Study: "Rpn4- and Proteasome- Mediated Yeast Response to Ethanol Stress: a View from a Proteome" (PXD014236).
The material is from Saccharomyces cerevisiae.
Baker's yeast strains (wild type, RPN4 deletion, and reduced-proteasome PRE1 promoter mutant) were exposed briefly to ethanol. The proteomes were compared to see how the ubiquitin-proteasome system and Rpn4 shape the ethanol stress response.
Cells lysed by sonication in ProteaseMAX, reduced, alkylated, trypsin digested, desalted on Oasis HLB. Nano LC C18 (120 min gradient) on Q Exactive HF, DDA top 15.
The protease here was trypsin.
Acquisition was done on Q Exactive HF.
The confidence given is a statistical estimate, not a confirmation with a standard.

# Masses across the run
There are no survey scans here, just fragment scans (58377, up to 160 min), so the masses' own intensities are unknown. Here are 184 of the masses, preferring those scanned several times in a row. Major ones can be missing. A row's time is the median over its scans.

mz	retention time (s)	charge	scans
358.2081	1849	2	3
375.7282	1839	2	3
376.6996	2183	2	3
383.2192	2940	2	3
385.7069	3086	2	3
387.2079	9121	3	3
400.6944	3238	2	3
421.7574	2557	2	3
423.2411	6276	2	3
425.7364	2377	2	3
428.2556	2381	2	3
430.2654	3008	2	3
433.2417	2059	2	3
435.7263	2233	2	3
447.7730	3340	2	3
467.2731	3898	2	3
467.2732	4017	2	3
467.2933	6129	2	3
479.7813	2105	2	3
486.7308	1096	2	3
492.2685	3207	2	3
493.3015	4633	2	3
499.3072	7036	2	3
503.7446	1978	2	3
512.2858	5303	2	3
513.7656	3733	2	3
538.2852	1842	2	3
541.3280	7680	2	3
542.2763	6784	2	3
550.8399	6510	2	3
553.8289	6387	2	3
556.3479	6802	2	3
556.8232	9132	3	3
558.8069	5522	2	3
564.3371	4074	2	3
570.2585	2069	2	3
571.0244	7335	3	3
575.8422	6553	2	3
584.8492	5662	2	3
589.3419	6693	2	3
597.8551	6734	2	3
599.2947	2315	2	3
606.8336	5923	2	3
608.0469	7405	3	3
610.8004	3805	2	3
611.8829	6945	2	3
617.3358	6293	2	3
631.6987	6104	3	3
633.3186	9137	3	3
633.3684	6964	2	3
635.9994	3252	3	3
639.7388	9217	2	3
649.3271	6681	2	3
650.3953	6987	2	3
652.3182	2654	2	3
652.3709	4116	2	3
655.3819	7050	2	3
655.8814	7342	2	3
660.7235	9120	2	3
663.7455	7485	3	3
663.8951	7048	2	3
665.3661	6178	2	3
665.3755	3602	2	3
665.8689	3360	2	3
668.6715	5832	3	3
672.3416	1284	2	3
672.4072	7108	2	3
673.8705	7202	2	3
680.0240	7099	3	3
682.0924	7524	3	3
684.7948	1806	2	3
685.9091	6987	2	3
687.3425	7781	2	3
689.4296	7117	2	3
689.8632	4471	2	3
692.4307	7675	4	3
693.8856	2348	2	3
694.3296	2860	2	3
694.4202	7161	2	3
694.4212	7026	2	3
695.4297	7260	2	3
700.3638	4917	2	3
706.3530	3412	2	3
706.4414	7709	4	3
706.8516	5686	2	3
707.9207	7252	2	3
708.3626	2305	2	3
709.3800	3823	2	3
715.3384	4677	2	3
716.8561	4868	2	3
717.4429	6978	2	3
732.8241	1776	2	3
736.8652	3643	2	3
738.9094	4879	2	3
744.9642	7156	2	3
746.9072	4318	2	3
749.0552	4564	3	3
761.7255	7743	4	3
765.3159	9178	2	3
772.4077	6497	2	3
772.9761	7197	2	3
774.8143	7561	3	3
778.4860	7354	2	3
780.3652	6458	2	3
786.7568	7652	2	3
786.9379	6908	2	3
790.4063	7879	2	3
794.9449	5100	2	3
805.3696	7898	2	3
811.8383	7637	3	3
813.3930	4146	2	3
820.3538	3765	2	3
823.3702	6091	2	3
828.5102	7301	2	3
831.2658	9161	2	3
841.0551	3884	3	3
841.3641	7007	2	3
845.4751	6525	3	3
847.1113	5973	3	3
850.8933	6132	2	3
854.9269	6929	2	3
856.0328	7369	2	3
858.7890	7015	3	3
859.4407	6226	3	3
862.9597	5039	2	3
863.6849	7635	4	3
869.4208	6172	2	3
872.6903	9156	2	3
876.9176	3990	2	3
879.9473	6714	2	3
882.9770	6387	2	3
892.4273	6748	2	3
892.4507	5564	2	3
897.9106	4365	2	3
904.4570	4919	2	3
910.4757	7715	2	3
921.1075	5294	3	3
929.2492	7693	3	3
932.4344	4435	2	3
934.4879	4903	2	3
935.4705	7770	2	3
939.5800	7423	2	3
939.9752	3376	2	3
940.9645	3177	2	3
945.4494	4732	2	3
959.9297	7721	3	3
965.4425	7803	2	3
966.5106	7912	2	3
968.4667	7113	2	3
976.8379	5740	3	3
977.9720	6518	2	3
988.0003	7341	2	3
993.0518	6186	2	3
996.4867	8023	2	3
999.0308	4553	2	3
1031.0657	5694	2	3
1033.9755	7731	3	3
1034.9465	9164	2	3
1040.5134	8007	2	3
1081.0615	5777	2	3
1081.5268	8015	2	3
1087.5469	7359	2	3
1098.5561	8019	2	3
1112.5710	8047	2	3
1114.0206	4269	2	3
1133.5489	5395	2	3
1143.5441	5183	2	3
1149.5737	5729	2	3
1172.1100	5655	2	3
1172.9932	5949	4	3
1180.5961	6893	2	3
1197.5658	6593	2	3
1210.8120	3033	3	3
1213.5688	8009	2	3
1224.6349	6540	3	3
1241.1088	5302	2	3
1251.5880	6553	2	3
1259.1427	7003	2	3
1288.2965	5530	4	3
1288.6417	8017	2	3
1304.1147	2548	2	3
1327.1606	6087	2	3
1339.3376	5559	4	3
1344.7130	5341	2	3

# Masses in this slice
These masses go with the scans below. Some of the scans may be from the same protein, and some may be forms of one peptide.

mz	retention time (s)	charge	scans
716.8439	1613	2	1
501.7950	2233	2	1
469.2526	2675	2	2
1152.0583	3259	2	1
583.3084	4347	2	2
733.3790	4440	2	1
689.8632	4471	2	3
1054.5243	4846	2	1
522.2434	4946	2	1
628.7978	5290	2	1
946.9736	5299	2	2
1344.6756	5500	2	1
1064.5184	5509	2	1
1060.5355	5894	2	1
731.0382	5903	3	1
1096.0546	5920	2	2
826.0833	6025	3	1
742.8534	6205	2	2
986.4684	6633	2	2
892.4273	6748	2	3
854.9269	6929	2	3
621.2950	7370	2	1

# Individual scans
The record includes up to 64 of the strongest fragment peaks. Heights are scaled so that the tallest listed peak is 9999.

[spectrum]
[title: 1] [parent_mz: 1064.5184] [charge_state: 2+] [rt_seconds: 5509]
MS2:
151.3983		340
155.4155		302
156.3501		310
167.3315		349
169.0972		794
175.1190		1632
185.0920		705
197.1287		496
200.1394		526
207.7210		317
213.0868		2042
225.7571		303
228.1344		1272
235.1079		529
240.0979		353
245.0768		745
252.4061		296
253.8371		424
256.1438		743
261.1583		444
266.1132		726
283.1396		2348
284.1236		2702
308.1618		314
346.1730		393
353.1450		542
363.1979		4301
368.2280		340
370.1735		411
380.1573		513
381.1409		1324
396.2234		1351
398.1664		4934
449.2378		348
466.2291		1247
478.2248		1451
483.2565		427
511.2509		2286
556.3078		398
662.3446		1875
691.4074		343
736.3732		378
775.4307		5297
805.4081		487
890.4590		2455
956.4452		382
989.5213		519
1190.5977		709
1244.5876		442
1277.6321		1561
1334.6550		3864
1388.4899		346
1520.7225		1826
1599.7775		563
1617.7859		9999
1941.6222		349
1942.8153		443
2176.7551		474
Suggested sequence: DPANLPWGSSNVDIAIDSTGV
Conf.: 90%
From: Glyceraldehyde-3-phosphate dehydrogenase 3 (TDH3, P00359)
Peak identities: int PA at 169.0972; a2 at 185.0920; int NL-28 at 200.1394; b2 at 213.0868; int NL at 228.1344; b3-18 at 266.1132; int PAN at 283.1396; b3 at 284.1236; a4 at 370.1735; b4-18 at 380.1573; b4-17 at 381.1409; int PANL at 396.2234; b4 at 398.1664; y5 at 478.2248; a5 at 483.2565; b5 at 511.2509; y7 at 662.3446; y8 at 775.4307; y9 at 890.4590; y10 at 989.5213; y12 at 1190.5977; y13 at 1277.6321; y14 at 1334.6550; y15 at 1520.7225; y16-18 at 1599.7775; y16 at 1617.7859

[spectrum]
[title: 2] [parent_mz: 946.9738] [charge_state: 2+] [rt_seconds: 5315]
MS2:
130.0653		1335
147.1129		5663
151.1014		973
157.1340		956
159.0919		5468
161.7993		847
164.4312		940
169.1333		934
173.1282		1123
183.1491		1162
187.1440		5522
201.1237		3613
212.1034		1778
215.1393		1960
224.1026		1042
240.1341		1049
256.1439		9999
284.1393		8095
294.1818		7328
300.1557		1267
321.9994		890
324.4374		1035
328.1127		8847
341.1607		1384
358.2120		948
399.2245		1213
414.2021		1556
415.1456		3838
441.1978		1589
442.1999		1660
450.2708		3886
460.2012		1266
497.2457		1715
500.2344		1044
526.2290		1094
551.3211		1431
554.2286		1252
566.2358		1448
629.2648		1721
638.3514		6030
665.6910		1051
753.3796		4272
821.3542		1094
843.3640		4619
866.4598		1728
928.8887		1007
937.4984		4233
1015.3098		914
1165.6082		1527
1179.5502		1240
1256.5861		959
Suggested sequence: PWGSSNVDIAIDSTGVFK
Conf.: 99%
From: Glyceraldehyde-3-phosphate dehydrogenase 3 (TDH3, P00359)
Peak identities: y1 at 147.1129; immonium W at 159.0919; a2 at 256.1439; b2 at 284.1393; y2 at 294.1818; int DIA at 300.1557; b3 at 341.1607; int VDIA at 399.2245; y4 at 450.2708; y5 at 551.3211; b6 at 629.2648; y6 at 638.3514; y7 at 753.3796; b8 at 843.3640; y8 at 866.4598; y9 at 937.4984; y11 at 1165.6082

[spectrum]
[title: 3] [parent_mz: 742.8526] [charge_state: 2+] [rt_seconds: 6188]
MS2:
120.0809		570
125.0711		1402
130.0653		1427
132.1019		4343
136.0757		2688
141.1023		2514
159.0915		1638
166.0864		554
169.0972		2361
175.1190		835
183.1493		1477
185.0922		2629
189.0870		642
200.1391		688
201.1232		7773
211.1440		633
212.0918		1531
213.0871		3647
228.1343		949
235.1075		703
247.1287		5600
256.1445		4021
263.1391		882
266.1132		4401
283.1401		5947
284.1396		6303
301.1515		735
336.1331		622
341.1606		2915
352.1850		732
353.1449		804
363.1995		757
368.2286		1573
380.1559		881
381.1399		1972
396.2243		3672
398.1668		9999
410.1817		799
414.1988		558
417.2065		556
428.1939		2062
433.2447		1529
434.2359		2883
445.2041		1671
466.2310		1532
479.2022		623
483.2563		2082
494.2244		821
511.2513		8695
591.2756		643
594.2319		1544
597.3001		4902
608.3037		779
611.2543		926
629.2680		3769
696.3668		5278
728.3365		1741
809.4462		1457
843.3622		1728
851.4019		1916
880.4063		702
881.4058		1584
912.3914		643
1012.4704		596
Relative to scan 1, this peptide measures about 643.33 Da lighter. The peaks in common include scan 1's b2, b4 and b5. Moved by the same mass: that scan's y8 to 132.1019 (y1 here), y9 to 247.1287 (y2 here).
Suggested sequence: DPANLPWGSSNVDI
Conf.: 99%
From: Glyceraldehyde-3-phosphate dehydrogenase 3 (TDH3, P00359)
Peak identities: y1 at 132.1019; immonium W at 159.0915; a2 at 185.0922; b2 at 213.0871; y2 at 247.1287; b3-18 at 266.1132; int PAN at 283.1401; int SNV at 301.1515; int PWG at 341.1606; b4-18 at 380.1559; b4-17 at 381.1399; int PANL at 396.2243; b4 at 398.1668; int PWGS at 428.1939; a5 at 483.2563; b5-17 at 494.2244; b5 at 511.2513; b6-17 at 591.2756; b6 at 608.3037; int PWGSSN at 629.2680; b8 at 851.4019

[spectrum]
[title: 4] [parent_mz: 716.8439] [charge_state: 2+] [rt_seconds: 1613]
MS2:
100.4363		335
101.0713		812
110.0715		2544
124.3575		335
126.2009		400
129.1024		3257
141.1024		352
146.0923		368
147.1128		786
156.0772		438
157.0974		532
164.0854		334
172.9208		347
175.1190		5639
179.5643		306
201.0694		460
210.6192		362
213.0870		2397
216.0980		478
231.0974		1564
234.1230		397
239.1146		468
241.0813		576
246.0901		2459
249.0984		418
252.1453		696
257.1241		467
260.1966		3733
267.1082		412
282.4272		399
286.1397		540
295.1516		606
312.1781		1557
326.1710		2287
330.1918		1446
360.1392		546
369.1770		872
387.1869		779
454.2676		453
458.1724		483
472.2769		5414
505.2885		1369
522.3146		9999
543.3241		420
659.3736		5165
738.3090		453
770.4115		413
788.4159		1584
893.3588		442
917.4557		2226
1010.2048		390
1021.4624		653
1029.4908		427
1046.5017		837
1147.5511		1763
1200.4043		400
Suggested sequence: GDITEEEHPIHR
Conf.: 99%
From: Pumilio homology domain family member 6 (PUF6, Q04373)
Peak identities: immonium H at 110.0715; y1 at 175.1190; int TE-18 at 213.0870; int TE at 231.0974; int EH-28 at 239.1146; int EH-18 at 249.0984; int EH at 267.1082; b3 at 286.1397; y2-17 at 295.1516; y2 at 312.1781; int TEE at 360.1392; b4-18 at 369.1770; b4 at 387.1869; y4-17 at 505.2885; y4 at 522.3146; y5 at 659.3736; y6-18 at 770.4115; y6 at 788.4159; b8-18 at 893.3588; y7 at 917.4557; y8 at 1046.5017; y9 at 1147.5511

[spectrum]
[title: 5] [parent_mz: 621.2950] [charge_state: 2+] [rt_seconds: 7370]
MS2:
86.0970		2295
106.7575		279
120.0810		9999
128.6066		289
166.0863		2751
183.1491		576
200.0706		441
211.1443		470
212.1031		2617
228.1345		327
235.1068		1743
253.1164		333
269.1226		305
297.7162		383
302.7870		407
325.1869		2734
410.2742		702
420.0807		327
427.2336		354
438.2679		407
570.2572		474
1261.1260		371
Suggested sequence: LPNLFDFNDF
Conf.: 70%
Competing matches: none of these 30%
From: Protein kinase MCK1 (MCK1, P21965), if the peptide is right
Peak identities: immonium L/I at 86.0970; immonium F at 120.0810; y1 at 166.0863; a2 at 183.1491; b2 at 211.1443; int PN at 212.1031; int NL at 228.1345; b3 at 325.1869; a4 at 410.2742; b4 at 438.2679

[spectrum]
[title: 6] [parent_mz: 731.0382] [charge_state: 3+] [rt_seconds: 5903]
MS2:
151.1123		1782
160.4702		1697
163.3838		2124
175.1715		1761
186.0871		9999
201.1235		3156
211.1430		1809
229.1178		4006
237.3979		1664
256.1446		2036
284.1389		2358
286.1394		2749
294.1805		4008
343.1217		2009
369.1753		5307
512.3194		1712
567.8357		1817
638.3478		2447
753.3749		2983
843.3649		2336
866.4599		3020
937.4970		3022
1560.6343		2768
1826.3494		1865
Against scan 2, the neutral mass is about 298.16 Da heavier. Shared peaks include that scan's y2, y6, y7, y8 and y9.
Suggested sequence: ANLPWGSSNVDIAIDSTGVFK
Conf.: 90%
From: Glyceraldehyde-3-phosphate dehydrogenase 3 (TDH3, P00359)
Peak identities: b2 at 186.0871; y2 at 294.1805; y6 at 638.3478; y7 at 753.3749; y8 at 866.4599; y9 at 937.4970

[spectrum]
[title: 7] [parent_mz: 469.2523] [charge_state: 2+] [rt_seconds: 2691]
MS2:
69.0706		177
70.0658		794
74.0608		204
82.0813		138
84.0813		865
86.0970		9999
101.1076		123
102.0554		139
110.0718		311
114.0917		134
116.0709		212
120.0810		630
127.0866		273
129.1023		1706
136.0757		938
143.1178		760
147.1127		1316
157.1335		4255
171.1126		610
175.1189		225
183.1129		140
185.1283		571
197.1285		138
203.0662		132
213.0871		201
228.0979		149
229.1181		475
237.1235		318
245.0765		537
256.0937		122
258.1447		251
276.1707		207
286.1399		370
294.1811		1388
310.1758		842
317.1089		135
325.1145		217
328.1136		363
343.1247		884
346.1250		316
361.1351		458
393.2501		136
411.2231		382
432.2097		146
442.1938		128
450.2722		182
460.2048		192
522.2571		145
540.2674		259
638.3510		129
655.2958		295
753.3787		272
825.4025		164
Compared with scan 2, the neutral mass is about 955.44 Da lighter. The peaks in common include that scan's y1, y2, y4, y6 and y7.
Suggested sequence: AIDSTGVFK
Conf.: 90%
From: Glyceraldehyde-3-phosphate dehydrogenase 3 (TDH3, P00359) (or a close relative)
Peak identities: immonium T at 74.0608; immonium K-17 at 84.0813; immonium L/I at 86.0970; immonium K at 101.1076; immonium F at 120.0810; y1-18 at 129.1023; y1 at 147.1127; a2 at 157.1335; b2 at 185.1283; int DS at 203.0662; int ID at 229.1181; int TGV at 258.1447; y2-18 at 276.1707; y2 at 294.1811; int DSTG at 361.1351; y3 at 393.2501; y4 at 450.2722; y6 at 638.3510; y7 at 753.3787

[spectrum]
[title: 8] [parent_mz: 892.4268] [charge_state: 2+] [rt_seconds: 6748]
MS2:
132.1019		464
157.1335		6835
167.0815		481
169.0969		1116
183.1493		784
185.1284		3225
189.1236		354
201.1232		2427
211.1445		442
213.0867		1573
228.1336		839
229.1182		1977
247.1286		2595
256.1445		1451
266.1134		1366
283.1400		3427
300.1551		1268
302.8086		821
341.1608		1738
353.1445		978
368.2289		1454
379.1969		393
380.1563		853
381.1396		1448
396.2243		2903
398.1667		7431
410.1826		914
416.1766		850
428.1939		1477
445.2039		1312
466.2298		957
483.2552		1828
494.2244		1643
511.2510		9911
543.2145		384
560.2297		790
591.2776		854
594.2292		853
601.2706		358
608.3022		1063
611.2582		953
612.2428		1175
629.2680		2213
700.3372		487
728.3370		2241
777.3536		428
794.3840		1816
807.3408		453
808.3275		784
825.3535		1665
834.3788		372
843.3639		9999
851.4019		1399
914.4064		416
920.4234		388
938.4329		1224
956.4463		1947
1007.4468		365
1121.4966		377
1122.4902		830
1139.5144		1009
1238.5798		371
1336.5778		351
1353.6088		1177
Compared with scan 3, this peptide measures about 299.15 Da heavier. Recurring here: that scan's b2, b4, b5, b6 and b8.
Suggested sequence: DPANLPWGSSNVDIAID
Conf.: 99%
From: Glyceraldehyde-3-phosphate dehydrogenase 3 (TDH3, P00359)
Peak identities: int IA-28 at 157.1335; int PA at 169.0969; int LP-28 at 183.1493; int IA at 185.1284; int LP at 211.1445; b2 at 213.0867; int NL at 228.1336; y2-18 at 229.1182; y2 at 247.1286; b3-18 at 266.1134; int PAN at 283.1400; y3-18 at 300.1551; int PWG at 341.1608; b4-18 at 380.1563; b4-17 at 381.1396; int PANL at 396.2243; b4 at 398.1667; int SNVD at 416.1766; int PWGS at 428.1939; a5 at 483.2552; b5-17 at 494.2244; b5 at 511.2510; b6-17 at 591.2776; b6 at 608.3022; int PWGSSN at 629.2680; b7-17 at 777.3536; b7 at 794.3840; b8-17 at 834.3788; b8 at 851.4019; b9-18 at 920.4234; b9 at 938.4329; b10-18 at 1007.4468; b11-18 at 1121.4966; b11-17 at 1122.4902; b11 at 1139.5144; b12 at 1238.5798; b13-17 at 1336.5778; b13 at 1353.6088

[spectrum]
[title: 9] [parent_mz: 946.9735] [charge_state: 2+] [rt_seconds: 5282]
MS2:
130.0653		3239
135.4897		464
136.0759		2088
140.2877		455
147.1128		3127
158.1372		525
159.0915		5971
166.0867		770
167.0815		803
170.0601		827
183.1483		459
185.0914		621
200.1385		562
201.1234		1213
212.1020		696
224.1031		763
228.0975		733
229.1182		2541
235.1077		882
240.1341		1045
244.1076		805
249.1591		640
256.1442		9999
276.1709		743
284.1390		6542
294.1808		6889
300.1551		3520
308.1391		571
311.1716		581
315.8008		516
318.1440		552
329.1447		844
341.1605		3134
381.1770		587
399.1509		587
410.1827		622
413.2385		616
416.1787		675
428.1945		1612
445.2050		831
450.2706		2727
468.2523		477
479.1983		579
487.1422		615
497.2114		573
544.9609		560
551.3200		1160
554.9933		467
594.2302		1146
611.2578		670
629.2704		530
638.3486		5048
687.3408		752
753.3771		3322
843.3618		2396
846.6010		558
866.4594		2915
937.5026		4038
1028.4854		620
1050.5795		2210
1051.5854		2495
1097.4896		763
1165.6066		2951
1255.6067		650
The same precursor as scan 2. The peaks in common include that scan's y2, y4, y5, y6, y7, y8, y9 and y11.
Suggested sequence: PWGSSNVDIAIDSTGVFK
Conf.: 99%
From: Glyceraldehyde-3-phosphate dehydrogenase 3 (TDH3, P00359)
Peak identities: y1 at 147.1128; immonium W at 159.0915; int DI-28 at 201.1234; int DI at 229.1182; int WG at 244.1076; a2 at 256.1442; y2-18 at 276.1709; b2 at 284.1390; y2 at 294.1808; int DIA at 300.1551; int NVD at 329.1447; b3 at 341.1605; b4-18 at 410.1827; int DIAI at 413.2385; int SNVD at 416.1787; b4 at 428.1945; y4 at 450.2706; b5-18 at 497.2114; y5 at 551.3200; b6-18 at 611.2578; b6 at 629.2704; y6 at 638.3486; y7 at 753.3771; b8 at 843.3618; y8 at 866.4594; y9 at 937.5026; y10 at 1050.5795; y10 isotope at 1051.5854; y11 at 1165.6066; b12 at 1255.6067

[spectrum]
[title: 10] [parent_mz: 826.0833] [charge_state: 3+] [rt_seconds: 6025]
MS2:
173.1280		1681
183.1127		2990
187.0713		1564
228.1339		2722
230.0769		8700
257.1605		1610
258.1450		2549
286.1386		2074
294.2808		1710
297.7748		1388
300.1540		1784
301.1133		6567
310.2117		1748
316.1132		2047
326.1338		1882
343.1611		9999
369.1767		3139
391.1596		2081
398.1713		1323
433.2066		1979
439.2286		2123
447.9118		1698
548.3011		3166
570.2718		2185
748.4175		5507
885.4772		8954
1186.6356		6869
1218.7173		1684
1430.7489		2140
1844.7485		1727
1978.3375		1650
Suggested sequence: INDAFGIEEGLMTTVHSLTATQK
Conf.: 90%
From: Glyceraldehyde-3-phosphate dehydrogenase 3 (TDH3, P00359)
Peak identities: int DA at 187.0713; b2 at 228.1339; int ND at 230.0769; y2-18 at 257.1605; y2-17 at 258.1450; int GIE at 300.1540; int NDA at 301.1133; int EEG at 316.1132; b3-17 at 326.1338; b3 at 343.1611; int DAFG at 391.1596; int MTTV at 433.2066; int TTVH at 439.2286; y5 at 548.3011; y7 at 748.4175; y8 at 885.4772; y11 at 1186.6356; y13 at 1430.7489

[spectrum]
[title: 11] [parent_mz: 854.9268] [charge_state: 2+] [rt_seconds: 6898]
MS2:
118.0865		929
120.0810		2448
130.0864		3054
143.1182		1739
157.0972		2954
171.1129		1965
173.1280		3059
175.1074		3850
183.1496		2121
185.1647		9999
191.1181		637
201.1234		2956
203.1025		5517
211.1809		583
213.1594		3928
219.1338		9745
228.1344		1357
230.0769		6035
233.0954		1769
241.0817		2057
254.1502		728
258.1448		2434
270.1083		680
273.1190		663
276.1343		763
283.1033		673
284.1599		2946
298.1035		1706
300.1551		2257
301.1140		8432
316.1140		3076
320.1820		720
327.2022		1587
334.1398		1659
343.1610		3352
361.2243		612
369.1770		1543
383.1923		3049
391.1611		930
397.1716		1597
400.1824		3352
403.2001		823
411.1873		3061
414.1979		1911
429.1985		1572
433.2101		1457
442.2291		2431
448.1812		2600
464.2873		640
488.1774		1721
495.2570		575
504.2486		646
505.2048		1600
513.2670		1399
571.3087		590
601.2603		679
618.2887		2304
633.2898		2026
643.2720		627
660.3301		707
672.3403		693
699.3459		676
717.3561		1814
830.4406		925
Suggested sequence: VINDAFGIEEGLMTTV
Conf.: 99%
From: Glyceraldehyde-3-phosphate dehydrogenase 3 (TDH3, P00359) (or a close relative)
Peak identities: y1 at 118.0865; immonium F at 120.0810; a2 at 185.1647; y2-18 at 201.1234; b2 at 213.1594; y2 at 219.1338; int AFG at 276.1343; int EEG-18 at 298.1035; int GIE at 300.1551; int NDA at 301.1140; int EEG at 316.1140; y3 at 320.1820; b3 at 327.2022; int DAF at 334.1398; int IND at 343.1610; int DAFG at 391.1611; int GLMT at 403.2001; int INDA at 414.1979; int GIEE at 429.1985; y4-18 at 433.2101; b4 at 442.2291; int NDAF at 448.1812; b5-18 at 495.2570; b5 at 513.2670; b6 at 660.3301; b7-18 at 699.3459; b7 at 717.3561; b8 at 830.4406

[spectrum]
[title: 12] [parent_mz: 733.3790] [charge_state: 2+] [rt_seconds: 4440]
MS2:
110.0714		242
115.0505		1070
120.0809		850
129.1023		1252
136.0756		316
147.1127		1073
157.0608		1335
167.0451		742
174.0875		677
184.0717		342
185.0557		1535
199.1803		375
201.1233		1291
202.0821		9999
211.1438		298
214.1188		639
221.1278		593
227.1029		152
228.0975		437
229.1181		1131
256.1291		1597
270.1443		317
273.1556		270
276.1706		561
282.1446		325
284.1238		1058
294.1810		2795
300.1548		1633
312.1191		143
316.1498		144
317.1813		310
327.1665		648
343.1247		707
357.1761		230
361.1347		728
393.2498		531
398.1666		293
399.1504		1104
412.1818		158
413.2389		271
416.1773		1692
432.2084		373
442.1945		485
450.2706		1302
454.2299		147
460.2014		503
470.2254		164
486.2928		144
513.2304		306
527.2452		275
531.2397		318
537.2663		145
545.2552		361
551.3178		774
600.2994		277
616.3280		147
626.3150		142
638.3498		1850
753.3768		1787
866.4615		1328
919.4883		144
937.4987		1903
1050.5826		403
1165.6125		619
Compared with scan 9, the neutral mass is about 427.19 Da lighter. Recurring here: scan 9's y4, y5, y6, y7, y8, y9, y10 and y11. Moved by the same mass: that scan's b6 to 202.0821 (b2 here), b8 to 416.1773 (b4 here).
Suggested sequence: SNVDIAIDSTGVFK
Conf.: 99%
From: Glyceraldehyde-3-phosphate dehydrogenase 3 (TDH3, P00359)
Peak identities: immonium F at 120.0809; y1-18 at 129.1023; y1 at 147.1127; a2 at 174.0875; b2-18 at 184.0717; b2-17 at 185.0557; int DI-28 at 201.1233; b2 at 202.0821; int NV at 214.1188; int DI at 229.1181; a3 at 273.1556; y2-18 at 276.1706; b3-17 at 284.1238; y2 at 294.1810; int DIA at 300.1548; int IDS at 316.1498; int DSTG at 361.1347; y3 at 393.2498; b4-18 at 398.1666; b4-17 at 399.1504; int DIAI at 413.2389; b4 at 416.1773; y4 at 450.2706; y5 at 551.3178; b6 at 600.2994; y6 at 638.3498; y7 at 753.3768; y8 at 866.4615; y9-18 at 919.4883; y9 at 937.4987; y10 at 1050.5826; y11 at 1165.6125

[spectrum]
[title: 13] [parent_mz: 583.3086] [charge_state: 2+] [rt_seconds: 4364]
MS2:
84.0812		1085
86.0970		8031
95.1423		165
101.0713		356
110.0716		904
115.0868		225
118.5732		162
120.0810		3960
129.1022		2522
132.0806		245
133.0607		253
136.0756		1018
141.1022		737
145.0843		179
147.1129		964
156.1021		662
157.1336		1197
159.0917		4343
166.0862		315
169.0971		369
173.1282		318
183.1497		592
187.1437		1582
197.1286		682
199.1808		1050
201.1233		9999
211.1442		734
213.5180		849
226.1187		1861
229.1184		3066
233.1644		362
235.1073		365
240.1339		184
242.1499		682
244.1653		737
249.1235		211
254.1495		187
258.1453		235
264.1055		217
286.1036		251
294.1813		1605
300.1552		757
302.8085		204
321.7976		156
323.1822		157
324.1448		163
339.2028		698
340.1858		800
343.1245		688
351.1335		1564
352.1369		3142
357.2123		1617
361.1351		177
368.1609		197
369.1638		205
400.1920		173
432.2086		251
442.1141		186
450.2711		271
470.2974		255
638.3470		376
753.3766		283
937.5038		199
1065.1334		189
Against scan 7, this peptide measures about 228.11 Da heavier. Shared peaks include scan 7's y1, y2, y4, y6 and y7.
Suggested sequence: DIAIDSTGVFK
Conf.: 75%
Competing matches: none of these 25%
From: Glyceraldehyde-3-phosphate dehydrogenase 3 (TDH3, P00359) (or a close relative), if the peptide is right
Peak identities: immonium K-17 at 84.0812; immonium L/I at 86.0970; immonium F at 120.0810; y1-18 at 129.1022; y1 at 147.1129; a2 at 201.1233; b2 at 229.1184; int TGV-18 at 240.1339; int TGV at 258.1453; y2 at 294.1813; b3 at 300.1552; int DSTG at 361.1351; y4 at 450.2711; y6 at 638.3470; y7 at 753.3766; y9 at 937.5038

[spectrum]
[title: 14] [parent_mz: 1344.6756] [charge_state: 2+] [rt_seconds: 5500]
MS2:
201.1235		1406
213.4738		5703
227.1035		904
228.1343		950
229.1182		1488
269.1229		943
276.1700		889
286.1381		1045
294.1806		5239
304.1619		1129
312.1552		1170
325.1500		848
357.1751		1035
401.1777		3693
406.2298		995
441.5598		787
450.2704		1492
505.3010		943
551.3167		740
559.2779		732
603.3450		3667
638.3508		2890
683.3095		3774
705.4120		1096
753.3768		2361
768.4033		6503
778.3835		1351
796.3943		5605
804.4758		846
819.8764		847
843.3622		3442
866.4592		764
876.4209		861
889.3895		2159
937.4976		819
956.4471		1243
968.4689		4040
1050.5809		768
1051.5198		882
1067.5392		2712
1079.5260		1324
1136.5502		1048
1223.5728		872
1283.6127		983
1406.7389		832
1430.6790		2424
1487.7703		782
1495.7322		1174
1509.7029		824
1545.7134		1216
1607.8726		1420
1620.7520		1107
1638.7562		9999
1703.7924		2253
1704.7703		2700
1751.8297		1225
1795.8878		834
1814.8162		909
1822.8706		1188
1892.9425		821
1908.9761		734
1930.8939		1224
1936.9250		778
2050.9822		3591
Against scan 6, this peptide measures about 497.24 Da heavier. Recurring here: scan 6's y2, y6, y7, y8 and y9.
Suggested sequence: ERDPANLPWGSSNVDIAIDSTGVFK
Conf.: 90%
From: Glyceraldehyde-3-phosphate dehydrogenase 3 (TDH3, P00359)
Peak identities: int DI-28 at 201.1235; int NL at 228.1343; int DI at 229.1182; b2-17 at 269.1229; y2-18 at 276.1700; y2 at 294.1806; b3 at 401.1777; y4 at 450.2704; y5 at 551.3167; y6 at 638.3508; b6 at 683.3095; y7 at 753.3768; a7 at 768.4033; b7-18 at 778.3835; b7 at 796.3943; b15^2+ at 819.8764; y8 at 866.4592; b16^2+ at 876.4209; y9 at 937.4976; y10 at 1050.5809; b9 at 1079.5260; b10 at 1136.5502; b11 at 1223.5728; b15-18 at 1620.7520; b15 at 1638.7562; b16 at 1751.8297; y17 at 1795.8878; b17 at 1822.8706; y18 at 1892.9425; b19 at 2050.9822

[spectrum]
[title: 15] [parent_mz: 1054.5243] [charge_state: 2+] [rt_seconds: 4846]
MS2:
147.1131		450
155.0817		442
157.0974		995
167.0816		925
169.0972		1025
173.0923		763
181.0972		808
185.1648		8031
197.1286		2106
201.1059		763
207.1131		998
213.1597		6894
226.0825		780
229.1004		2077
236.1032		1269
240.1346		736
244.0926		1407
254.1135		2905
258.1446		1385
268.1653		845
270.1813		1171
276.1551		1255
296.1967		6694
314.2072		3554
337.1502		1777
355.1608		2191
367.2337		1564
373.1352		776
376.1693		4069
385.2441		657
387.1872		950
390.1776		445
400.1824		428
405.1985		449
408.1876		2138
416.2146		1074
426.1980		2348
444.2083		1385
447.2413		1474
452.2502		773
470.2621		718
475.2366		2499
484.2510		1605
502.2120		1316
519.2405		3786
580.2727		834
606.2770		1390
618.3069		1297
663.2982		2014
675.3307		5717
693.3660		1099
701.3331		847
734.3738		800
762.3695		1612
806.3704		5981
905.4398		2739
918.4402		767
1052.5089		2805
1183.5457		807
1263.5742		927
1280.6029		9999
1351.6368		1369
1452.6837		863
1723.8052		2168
Suggested sequence: VITAPSSTAPMFVMGVNEEK
Conf.: 99%
From: Glyceraldehyde-3-phosphate dehydrogenase 3 (TDH3, P00359) (or a close relative)
Peak identities: y1 at 147.1131; int TA-18 at 155.0817; int GV at 157.0974; int AP at 169.0972; int TA at 173.0923; a2 at 185.1648; int PM-28 at 201.1059; b2 at 213.1597; int NE-18 at 226.0825; int PM at 229.1004; int NE at 244.0926; y2-18 at 258.1446; y2 at 276.1551; b3-18 at 296.1967; b3 at 314.2072; b4-18 at 367.2337; int NEE at 373.1352; int PMF at 376.1693; b4 at 385.2441; y3-18 at 387.1872; int GVNE at 400.1824; y3 at 405.1985; int PSSTA at 444.2083; int PMFV at 475.2366; y4-17 at 502.2120; y4 at 519.2405; int PMFVM at 606.2770; y5 at 618.3069; int PMFVMG at 663.2982; y6 at 675.3307; y7 at 806.3704; y8 at 905.4398; y9 at 1052.5089; y10 at 1183.5457; y11-17 at 1263.5742; y11 at 1280.6029; y12 at 1351.6368; y13 at 1452.6837; y16 at 1723.8052

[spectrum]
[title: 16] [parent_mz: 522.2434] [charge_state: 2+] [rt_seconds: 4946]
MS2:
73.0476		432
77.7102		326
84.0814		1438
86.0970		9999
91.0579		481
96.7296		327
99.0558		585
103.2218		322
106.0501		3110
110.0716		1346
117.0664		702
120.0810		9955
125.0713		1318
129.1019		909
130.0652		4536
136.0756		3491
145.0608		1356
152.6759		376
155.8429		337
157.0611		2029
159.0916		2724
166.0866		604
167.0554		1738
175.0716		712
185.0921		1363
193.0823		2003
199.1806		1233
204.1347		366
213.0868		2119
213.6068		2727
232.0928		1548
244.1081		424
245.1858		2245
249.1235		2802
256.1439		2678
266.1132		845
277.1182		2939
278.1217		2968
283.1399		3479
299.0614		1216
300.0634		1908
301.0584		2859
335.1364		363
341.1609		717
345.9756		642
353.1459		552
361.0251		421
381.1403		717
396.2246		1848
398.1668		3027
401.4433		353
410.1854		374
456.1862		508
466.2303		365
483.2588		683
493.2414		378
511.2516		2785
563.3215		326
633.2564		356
Relative to scan 3, this peptide measures about 441.22 Da lighter. The peaks in common include scan 3's b2, b4 and b5.
Suggested sequence: DPANLPWGSS
Conf.: 99%
From: Glyceraldehyde-3-phosphate dehydrogenase 3 (TDH3, P00359)
Peak identities: immonium L/I at 86.0970; y1 at 106.0501; immonium W at 159.0916; y2-18 at 175.0716; a2 at 185.0921; y2 at 193.0823; b2 at 213.0868; y3-18 at 232.0928; b3-18 at 266.1132; int PAN at 283.1399; int PWG at 341.1609; b4-17 at 381.1403; int PANL at 396.2246; b4 at 398.1668; a5 at 483.2588; b5-18 at 493.2414; b5 at 511.2516

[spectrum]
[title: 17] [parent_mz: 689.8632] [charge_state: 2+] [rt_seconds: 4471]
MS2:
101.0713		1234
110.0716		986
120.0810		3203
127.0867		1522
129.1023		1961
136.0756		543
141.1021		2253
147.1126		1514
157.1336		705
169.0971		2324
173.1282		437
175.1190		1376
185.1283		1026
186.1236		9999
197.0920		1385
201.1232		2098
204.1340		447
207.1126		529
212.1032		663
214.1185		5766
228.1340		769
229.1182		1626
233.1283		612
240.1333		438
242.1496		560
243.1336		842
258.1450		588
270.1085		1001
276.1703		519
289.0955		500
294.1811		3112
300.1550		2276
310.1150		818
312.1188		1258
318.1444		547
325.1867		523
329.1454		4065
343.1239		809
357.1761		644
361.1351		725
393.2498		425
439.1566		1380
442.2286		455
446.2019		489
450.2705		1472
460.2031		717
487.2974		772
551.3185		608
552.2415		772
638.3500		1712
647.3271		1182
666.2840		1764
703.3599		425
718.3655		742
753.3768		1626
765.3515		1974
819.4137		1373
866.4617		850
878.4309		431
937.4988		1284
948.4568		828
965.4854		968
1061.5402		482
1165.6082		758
Compared with scan 12, this peptide measures about 87.03 Da lighter. The peaks in common include that scan's y3, y4, y5, y6, y7, y8, y9 and y11. Moved by the same mass: scan 12's b4 to 329.1454 (b3 here).
Suggested sequence: NVDIAIDSTGVFK
Conf.: 99%
From: Glyceraldehyde-3-phosphate dehydrogenase 3 (TDH3, P00359)
Peak identities: immonium F at 120.0810; y1-18 at 129.1023; y1 at 147.1126; int IA-28 at 157.1336; int IA at 185.1283; a2 at 186.1236; b2-17 at 197.0920; int DI-28 at 201.1232; b2 at 214.1185; int DI at 229.1182; int TGV-18 at 240.1333; int TGV at 258.1450; y2-18 at 276.1703; y2 at 294.1811; int DIA at 300.1550; b3-17 at 312.1188; b3 at 329.1454; int DSTG at 361.1351; y3 at 393.2498; b4 at 442.2286; y4 at 450.2705; y5 at 551.3185; y6 at 638.3500; y7 at 753.3768; y8 at 866.4617; y9 at 937.4988; y11 at 1165.6082

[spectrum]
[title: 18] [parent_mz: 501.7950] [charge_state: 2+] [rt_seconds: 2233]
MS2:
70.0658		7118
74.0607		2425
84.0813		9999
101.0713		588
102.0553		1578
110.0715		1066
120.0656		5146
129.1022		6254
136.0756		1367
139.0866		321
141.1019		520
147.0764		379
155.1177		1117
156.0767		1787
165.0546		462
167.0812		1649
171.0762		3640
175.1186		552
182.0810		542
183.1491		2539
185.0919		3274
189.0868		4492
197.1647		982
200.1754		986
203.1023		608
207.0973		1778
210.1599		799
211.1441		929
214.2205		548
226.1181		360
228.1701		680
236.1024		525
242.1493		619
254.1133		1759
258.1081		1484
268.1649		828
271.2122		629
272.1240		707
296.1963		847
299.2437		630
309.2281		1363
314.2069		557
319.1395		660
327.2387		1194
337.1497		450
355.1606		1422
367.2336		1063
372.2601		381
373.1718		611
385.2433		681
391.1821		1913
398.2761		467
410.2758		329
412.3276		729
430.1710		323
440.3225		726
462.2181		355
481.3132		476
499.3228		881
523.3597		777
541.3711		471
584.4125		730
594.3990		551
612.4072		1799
Suggested sequence: KVVITAPSST
Conf.: 99%
From: Glyceraldehyde-3-phosphate dehydrogenase 3 (TDH3, P00359) (or a close relative)
Peak identities: immonium P at 70.0658; immonium T at 74.0607; immonium K-17 at 84.0813; y1-18 at 102.0553; y1 at 120.0656; y2-18 at 189.0868; a2 at 200.1754; y2 at 207.0973; b2-18 at 210.1599; b2-17 at 211.1441; b2 at 228.1701; int PSS-18 at 254.1133; int PSS at 272.1240; int VIT-18 at 296.1963; a3 at 299.2437; b3-18 at 309.2281; int VIT at 314.2069; b3 at 327.2387; y4-18 at 373.1718; int VITA at 385.2433; y4 at 391.1821; a4 at 412.3276; b4 at 440.3225; y5 at 462.2181; b5-18 at 523.3597; b5 at 541.3711; a6 at 584.4125; b6-18 at 594.3990; b6 at 612.4072

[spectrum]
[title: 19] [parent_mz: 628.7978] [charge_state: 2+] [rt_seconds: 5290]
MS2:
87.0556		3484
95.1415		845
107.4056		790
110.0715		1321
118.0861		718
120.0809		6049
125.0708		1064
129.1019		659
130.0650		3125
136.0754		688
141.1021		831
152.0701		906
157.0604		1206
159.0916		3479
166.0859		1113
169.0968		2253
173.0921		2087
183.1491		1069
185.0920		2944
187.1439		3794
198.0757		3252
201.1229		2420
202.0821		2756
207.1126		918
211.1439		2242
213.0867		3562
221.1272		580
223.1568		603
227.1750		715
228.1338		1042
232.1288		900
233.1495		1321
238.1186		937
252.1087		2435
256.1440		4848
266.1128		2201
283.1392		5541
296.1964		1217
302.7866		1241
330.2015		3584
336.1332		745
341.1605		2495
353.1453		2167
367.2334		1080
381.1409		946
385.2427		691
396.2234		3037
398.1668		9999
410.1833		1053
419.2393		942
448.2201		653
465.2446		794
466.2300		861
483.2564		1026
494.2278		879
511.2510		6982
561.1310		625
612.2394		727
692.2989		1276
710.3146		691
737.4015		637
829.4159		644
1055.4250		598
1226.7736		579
Compared with scan 16, the neutral mass is about 213.11 Da heavier. The peaks in common include that scan's b2, b4 and b5.
Suggested sequence: DPANLPWGSSNV
Conf.: 80%
Competing matches: none of these 20%
From: Glyceraldehyde-3-phosphate dehydrogenase 3 (TDH3, P00359), if the peptide is right
Peak identities: immonium N at 87.0556; y1 at 118.0861; immonium W at 159.0916; a2 at 185.0920; b2 at 213.0867; y2 at 232.1288; b3-18 at 266.1128; int PAN at 283.1392; int PWG at 341.1605; b4-17 at 381.1409; int PANL at 396.2234; b4 at 398.1668; a5 at 483.2564; b5-17 at 494.2278; b5 at 511.2510

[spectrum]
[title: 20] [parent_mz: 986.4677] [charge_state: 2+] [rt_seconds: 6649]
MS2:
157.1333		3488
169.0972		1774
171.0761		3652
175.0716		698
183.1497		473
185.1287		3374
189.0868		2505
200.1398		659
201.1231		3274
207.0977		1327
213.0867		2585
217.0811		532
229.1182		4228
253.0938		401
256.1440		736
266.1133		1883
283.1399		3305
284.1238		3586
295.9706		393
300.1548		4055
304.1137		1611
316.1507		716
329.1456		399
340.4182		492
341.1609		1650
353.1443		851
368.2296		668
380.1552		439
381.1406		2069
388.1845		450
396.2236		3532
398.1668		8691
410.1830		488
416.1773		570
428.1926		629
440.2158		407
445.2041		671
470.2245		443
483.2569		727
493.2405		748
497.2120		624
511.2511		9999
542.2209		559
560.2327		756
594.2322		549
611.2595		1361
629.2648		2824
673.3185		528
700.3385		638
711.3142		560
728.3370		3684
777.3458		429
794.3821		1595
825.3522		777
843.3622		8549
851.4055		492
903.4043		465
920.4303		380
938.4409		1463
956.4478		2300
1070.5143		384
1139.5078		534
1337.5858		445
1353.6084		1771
Compared with scan 1, the neutral mass is about 156.10 Da lighter. Recurring here: scan 1's b2, b3, b4 and b5.
Suggested sequence: DPANLPWGSSNVDIAIDST
Conf.: 99%
From: Glyceraldehyde-3-phosphate dehydrogenase 3 (TDH3, P00359)
Peak identities: y2-18 at 189.0868; y2 at 207.0977; b2 at 213.0867; b3-18 at 266.1133; int PAN at 283.1399; b3 at 284.1238; int DIA at 300.1548; y3-18 at 304.1137; int IDS at 316.1507; int NVD at 329.1456; int PWG at 341.1609; b4-18 at 380.1552; b4-17 at 381.1406; int SSNV at 388.1845; int PANL at 396.2236; b4 at 398.1668; int SNVD at 416.1773; int PWGS at 428.1926; a5 at 483.2569; b5-18 at 493.2405; b5 at 511.2511; int PWGSSN at 629.2648; b7 at 794.3821; b8 at 851.4055; b9-18 at 920.4303; b9 at 938.4409; b11 at 1139.5078; b13 at 1353.6084

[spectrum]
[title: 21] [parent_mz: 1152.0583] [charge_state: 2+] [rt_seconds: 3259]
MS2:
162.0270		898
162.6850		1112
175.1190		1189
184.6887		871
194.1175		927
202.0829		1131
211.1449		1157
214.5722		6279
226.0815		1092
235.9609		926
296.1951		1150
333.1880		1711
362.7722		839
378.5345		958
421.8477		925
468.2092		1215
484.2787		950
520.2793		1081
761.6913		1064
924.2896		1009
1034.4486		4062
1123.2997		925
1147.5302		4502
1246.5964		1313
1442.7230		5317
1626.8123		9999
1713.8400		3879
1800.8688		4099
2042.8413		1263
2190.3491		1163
Suggested sequence: STSNLSSPSPVVLSNNEQESAR
Conf.: 90%
From: Protein SGM1 (SGM1, P47166)
Peak identities: y1 at 175.1190; int SN at 202.0829; int PVV at 296.1951; y3 at 333.1880; y9 at 1034.4486; y10 at 1147.5302; y11 at 1246.5964; y13 at 1442.7230; y15 at 1626.8123; b17 at 1713.8400; y17 at 1800.8688

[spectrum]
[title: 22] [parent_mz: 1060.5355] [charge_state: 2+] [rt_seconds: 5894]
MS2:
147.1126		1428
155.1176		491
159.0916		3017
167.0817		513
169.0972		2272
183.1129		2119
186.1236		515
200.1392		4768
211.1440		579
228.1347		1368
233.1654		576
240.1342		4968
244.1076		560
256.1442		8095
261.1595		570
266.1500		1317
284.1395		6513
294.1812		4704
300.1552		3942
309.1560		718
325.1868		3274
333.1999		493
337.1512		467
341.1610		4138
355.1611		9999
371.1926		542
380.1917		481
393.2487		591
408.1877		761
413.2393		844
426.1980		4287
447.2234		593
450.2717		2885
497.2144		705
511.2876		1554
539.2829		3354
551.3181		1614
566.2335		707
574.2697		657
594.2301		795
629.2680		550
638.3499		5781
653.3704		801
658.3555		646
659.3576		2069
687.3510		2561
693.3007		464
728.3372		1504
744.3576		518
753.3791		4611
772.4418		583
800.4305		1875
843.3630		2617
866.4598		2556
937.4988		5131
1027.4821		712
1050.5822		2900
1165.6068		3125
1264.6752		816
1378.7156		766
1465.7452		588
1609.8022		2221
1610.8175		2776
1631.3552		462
Compared with scan 6, the neutral mass is about 71.04 Da lighter. The peaks in common include scan 6's y2, y6, y7, y8 and y9.
Suggested sequence: NLPWGSSNVDIAIDSTGVFK
Conf.: 99%
From: Glyceraldehyde-3-phosphate dehydrogenase 3 (TDH3, P00359)
Peak identities: y1 at 147.1126; immonium W at 159.0916; a2 at 200.1392; b2 at 228.1347; y2 at 294.1812; int DIA at 300.1552; b3 at 325.1868; int PWG at 341.1610; y3 at 393.2487; int DIAI at 413.2393; y4 at 450.2717; y5 at 551.3181; int PWGSSN at 629.2680; y6 at 638.3499; y7 at 753.3791; y8 at 866.4598; y9 at 937.4988; y10 at 1050.5822; y11 at 1165.6068; y12 at 1264.6752; y13 at 1378.7156; y14 at 1465.7452; y16 at 1609.8022; y16 isotope at 1610.8175

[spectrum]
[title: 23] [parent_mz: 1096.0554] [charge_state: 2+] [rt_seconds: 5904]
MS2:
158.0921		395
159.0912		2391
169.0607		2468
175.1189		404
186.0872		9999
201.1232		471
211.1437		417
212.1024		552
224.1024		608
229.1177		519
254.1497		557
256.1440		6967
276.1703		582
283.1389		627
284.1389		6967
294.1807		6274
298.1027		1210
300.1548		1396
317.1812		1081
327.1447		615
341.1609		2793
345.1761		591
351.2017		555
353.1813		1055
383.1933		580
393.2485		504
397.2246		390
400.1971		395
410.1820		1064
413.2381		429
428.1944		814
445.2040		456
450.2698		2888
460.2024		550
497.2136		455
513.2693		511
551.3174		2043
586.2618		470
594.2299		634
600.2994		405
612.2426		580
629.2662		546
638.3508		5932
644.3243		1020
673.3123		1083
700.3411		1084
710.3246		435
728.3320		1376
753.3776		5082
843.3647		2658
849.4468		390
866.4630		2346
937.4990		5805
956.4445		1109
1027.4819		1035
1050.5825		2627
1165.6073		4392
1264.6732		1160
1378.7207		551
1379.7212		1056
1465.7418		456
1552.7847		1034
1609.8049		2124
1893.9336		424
Same neutral mass as scan 6, at another charge and at about the same time. Shared peaks include that scan's b2, y2, y6, y7, y8 and y9.
Suggested sequence: ANLPWGSSNVDIAIDSTGVFK
Conf.: 99%
From: Glyceraldehyde-3-phosphate dehydrogenase 3 (TDH3, P00359)
Peak identities: a2 at 158.0921; immonium W at 159.0912; b2-17 at 169.0607; b2 at 186.0872; int DI-28 at 201.1232; int LP at 211.1437; int DI at 229.1177; int PW-28 at 256.1440; y2-18 at 276.1703; int PW at 284.1389; y2 at 294.1807; int DIA at 300.1548; int PWG at 341.1609; int STGV at 345.1761; y3 at 393.2485; int LPW at 397.2246; int DIAI at 413.2381; int PWGS at 428.1944; y4 at 450.2698; y5 at 551.3174; int PWGSSN at 629.2662; y6 at 638.3508; y7 at 753.3776; y8 at 866.4630; y9 at 937.4990; y10 at 1050.5825; y11 at 1165.6073; y12 at 1264.6732; y13 at 1378.7207; y14 at 1465.7418; y15 at 1552.7847; y16 at 1609.8049

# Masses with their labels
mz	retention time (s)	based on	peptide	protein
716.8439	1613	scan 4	GDITEEEHPIHR	PUF6
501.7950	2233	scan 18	KVVITAPSST	TDH3 (or a close relative)
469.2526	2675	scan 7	AIDSTGVFK	TDH3 (or a close relative)
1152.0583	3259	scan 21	STSNLSSPSPVVLSNNEQESAR	SGM1
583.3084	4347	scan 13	DIAIDSTGVFK (uncertain)	TDH3 (or a close relative), if the peptide is right
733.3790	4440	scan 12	SNVDIAIDSTGVFK	TDH3
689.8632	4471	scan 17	NVDIAIDSTGVFK	TDH3
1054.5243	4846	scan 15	VITAPSSTAPMFVMGVNEEK	TDH3 (or a close relative)
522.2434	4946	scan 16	DPANLPWGSS	TDH3
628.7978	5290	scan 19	DPANLPWGSSNV (uncertain)	TDH3, if the peptide is right
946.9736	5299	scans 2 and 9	PWGSSNVDIAIDSTGVFK	TDH3
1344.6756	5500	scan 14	ERDPANLPWGSSNVDIAIDSTGVFK	TDH3
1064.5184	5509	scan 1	DPANLPWGSSNVDIAIDSTGV	TDH3
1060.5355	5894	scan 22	NLPWGSSNVDIAIDSTGVFK	TDH3
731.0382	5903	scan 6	ANLPWGSSNVDIAIDSTGVFK	TDH3
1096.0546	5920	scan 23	ANLPWGSSNVDIAIDSTGVFK	TDH3
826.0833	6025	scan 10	INDAFGIEEGLMTTVHSLTATQK	TDH3
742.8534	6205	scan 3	DPANLPWGSSNVDI	TDH3
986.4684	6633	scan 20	DPANLPWGSSNVDIAIDST	TDH3
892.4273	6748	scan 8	DPANLPWGSSNVDIAID	TDH3
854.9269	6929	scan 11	VINDAFGIEEGLMTTV	TDH3 (or a close relative)
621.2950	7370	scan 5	LPNLFDFNDF (uncertain)	MCK1, if the peptide is right

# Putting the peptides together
- Scans 1, 2, 3, 6, 7, 8, 9, 10, 11, 12, 14, 15, 16, 17, 18, 20, 22 and 23: 16 peptides of Glyceraldehyde-3-phosphate dehydrogenase 3 (TDH3, P00359). These scans cover residues 77-101, 116-137 and 161-184 of its 332 residues. 4 of the peptides could also come from a close relative. Scans 13 and 19 may belong here too.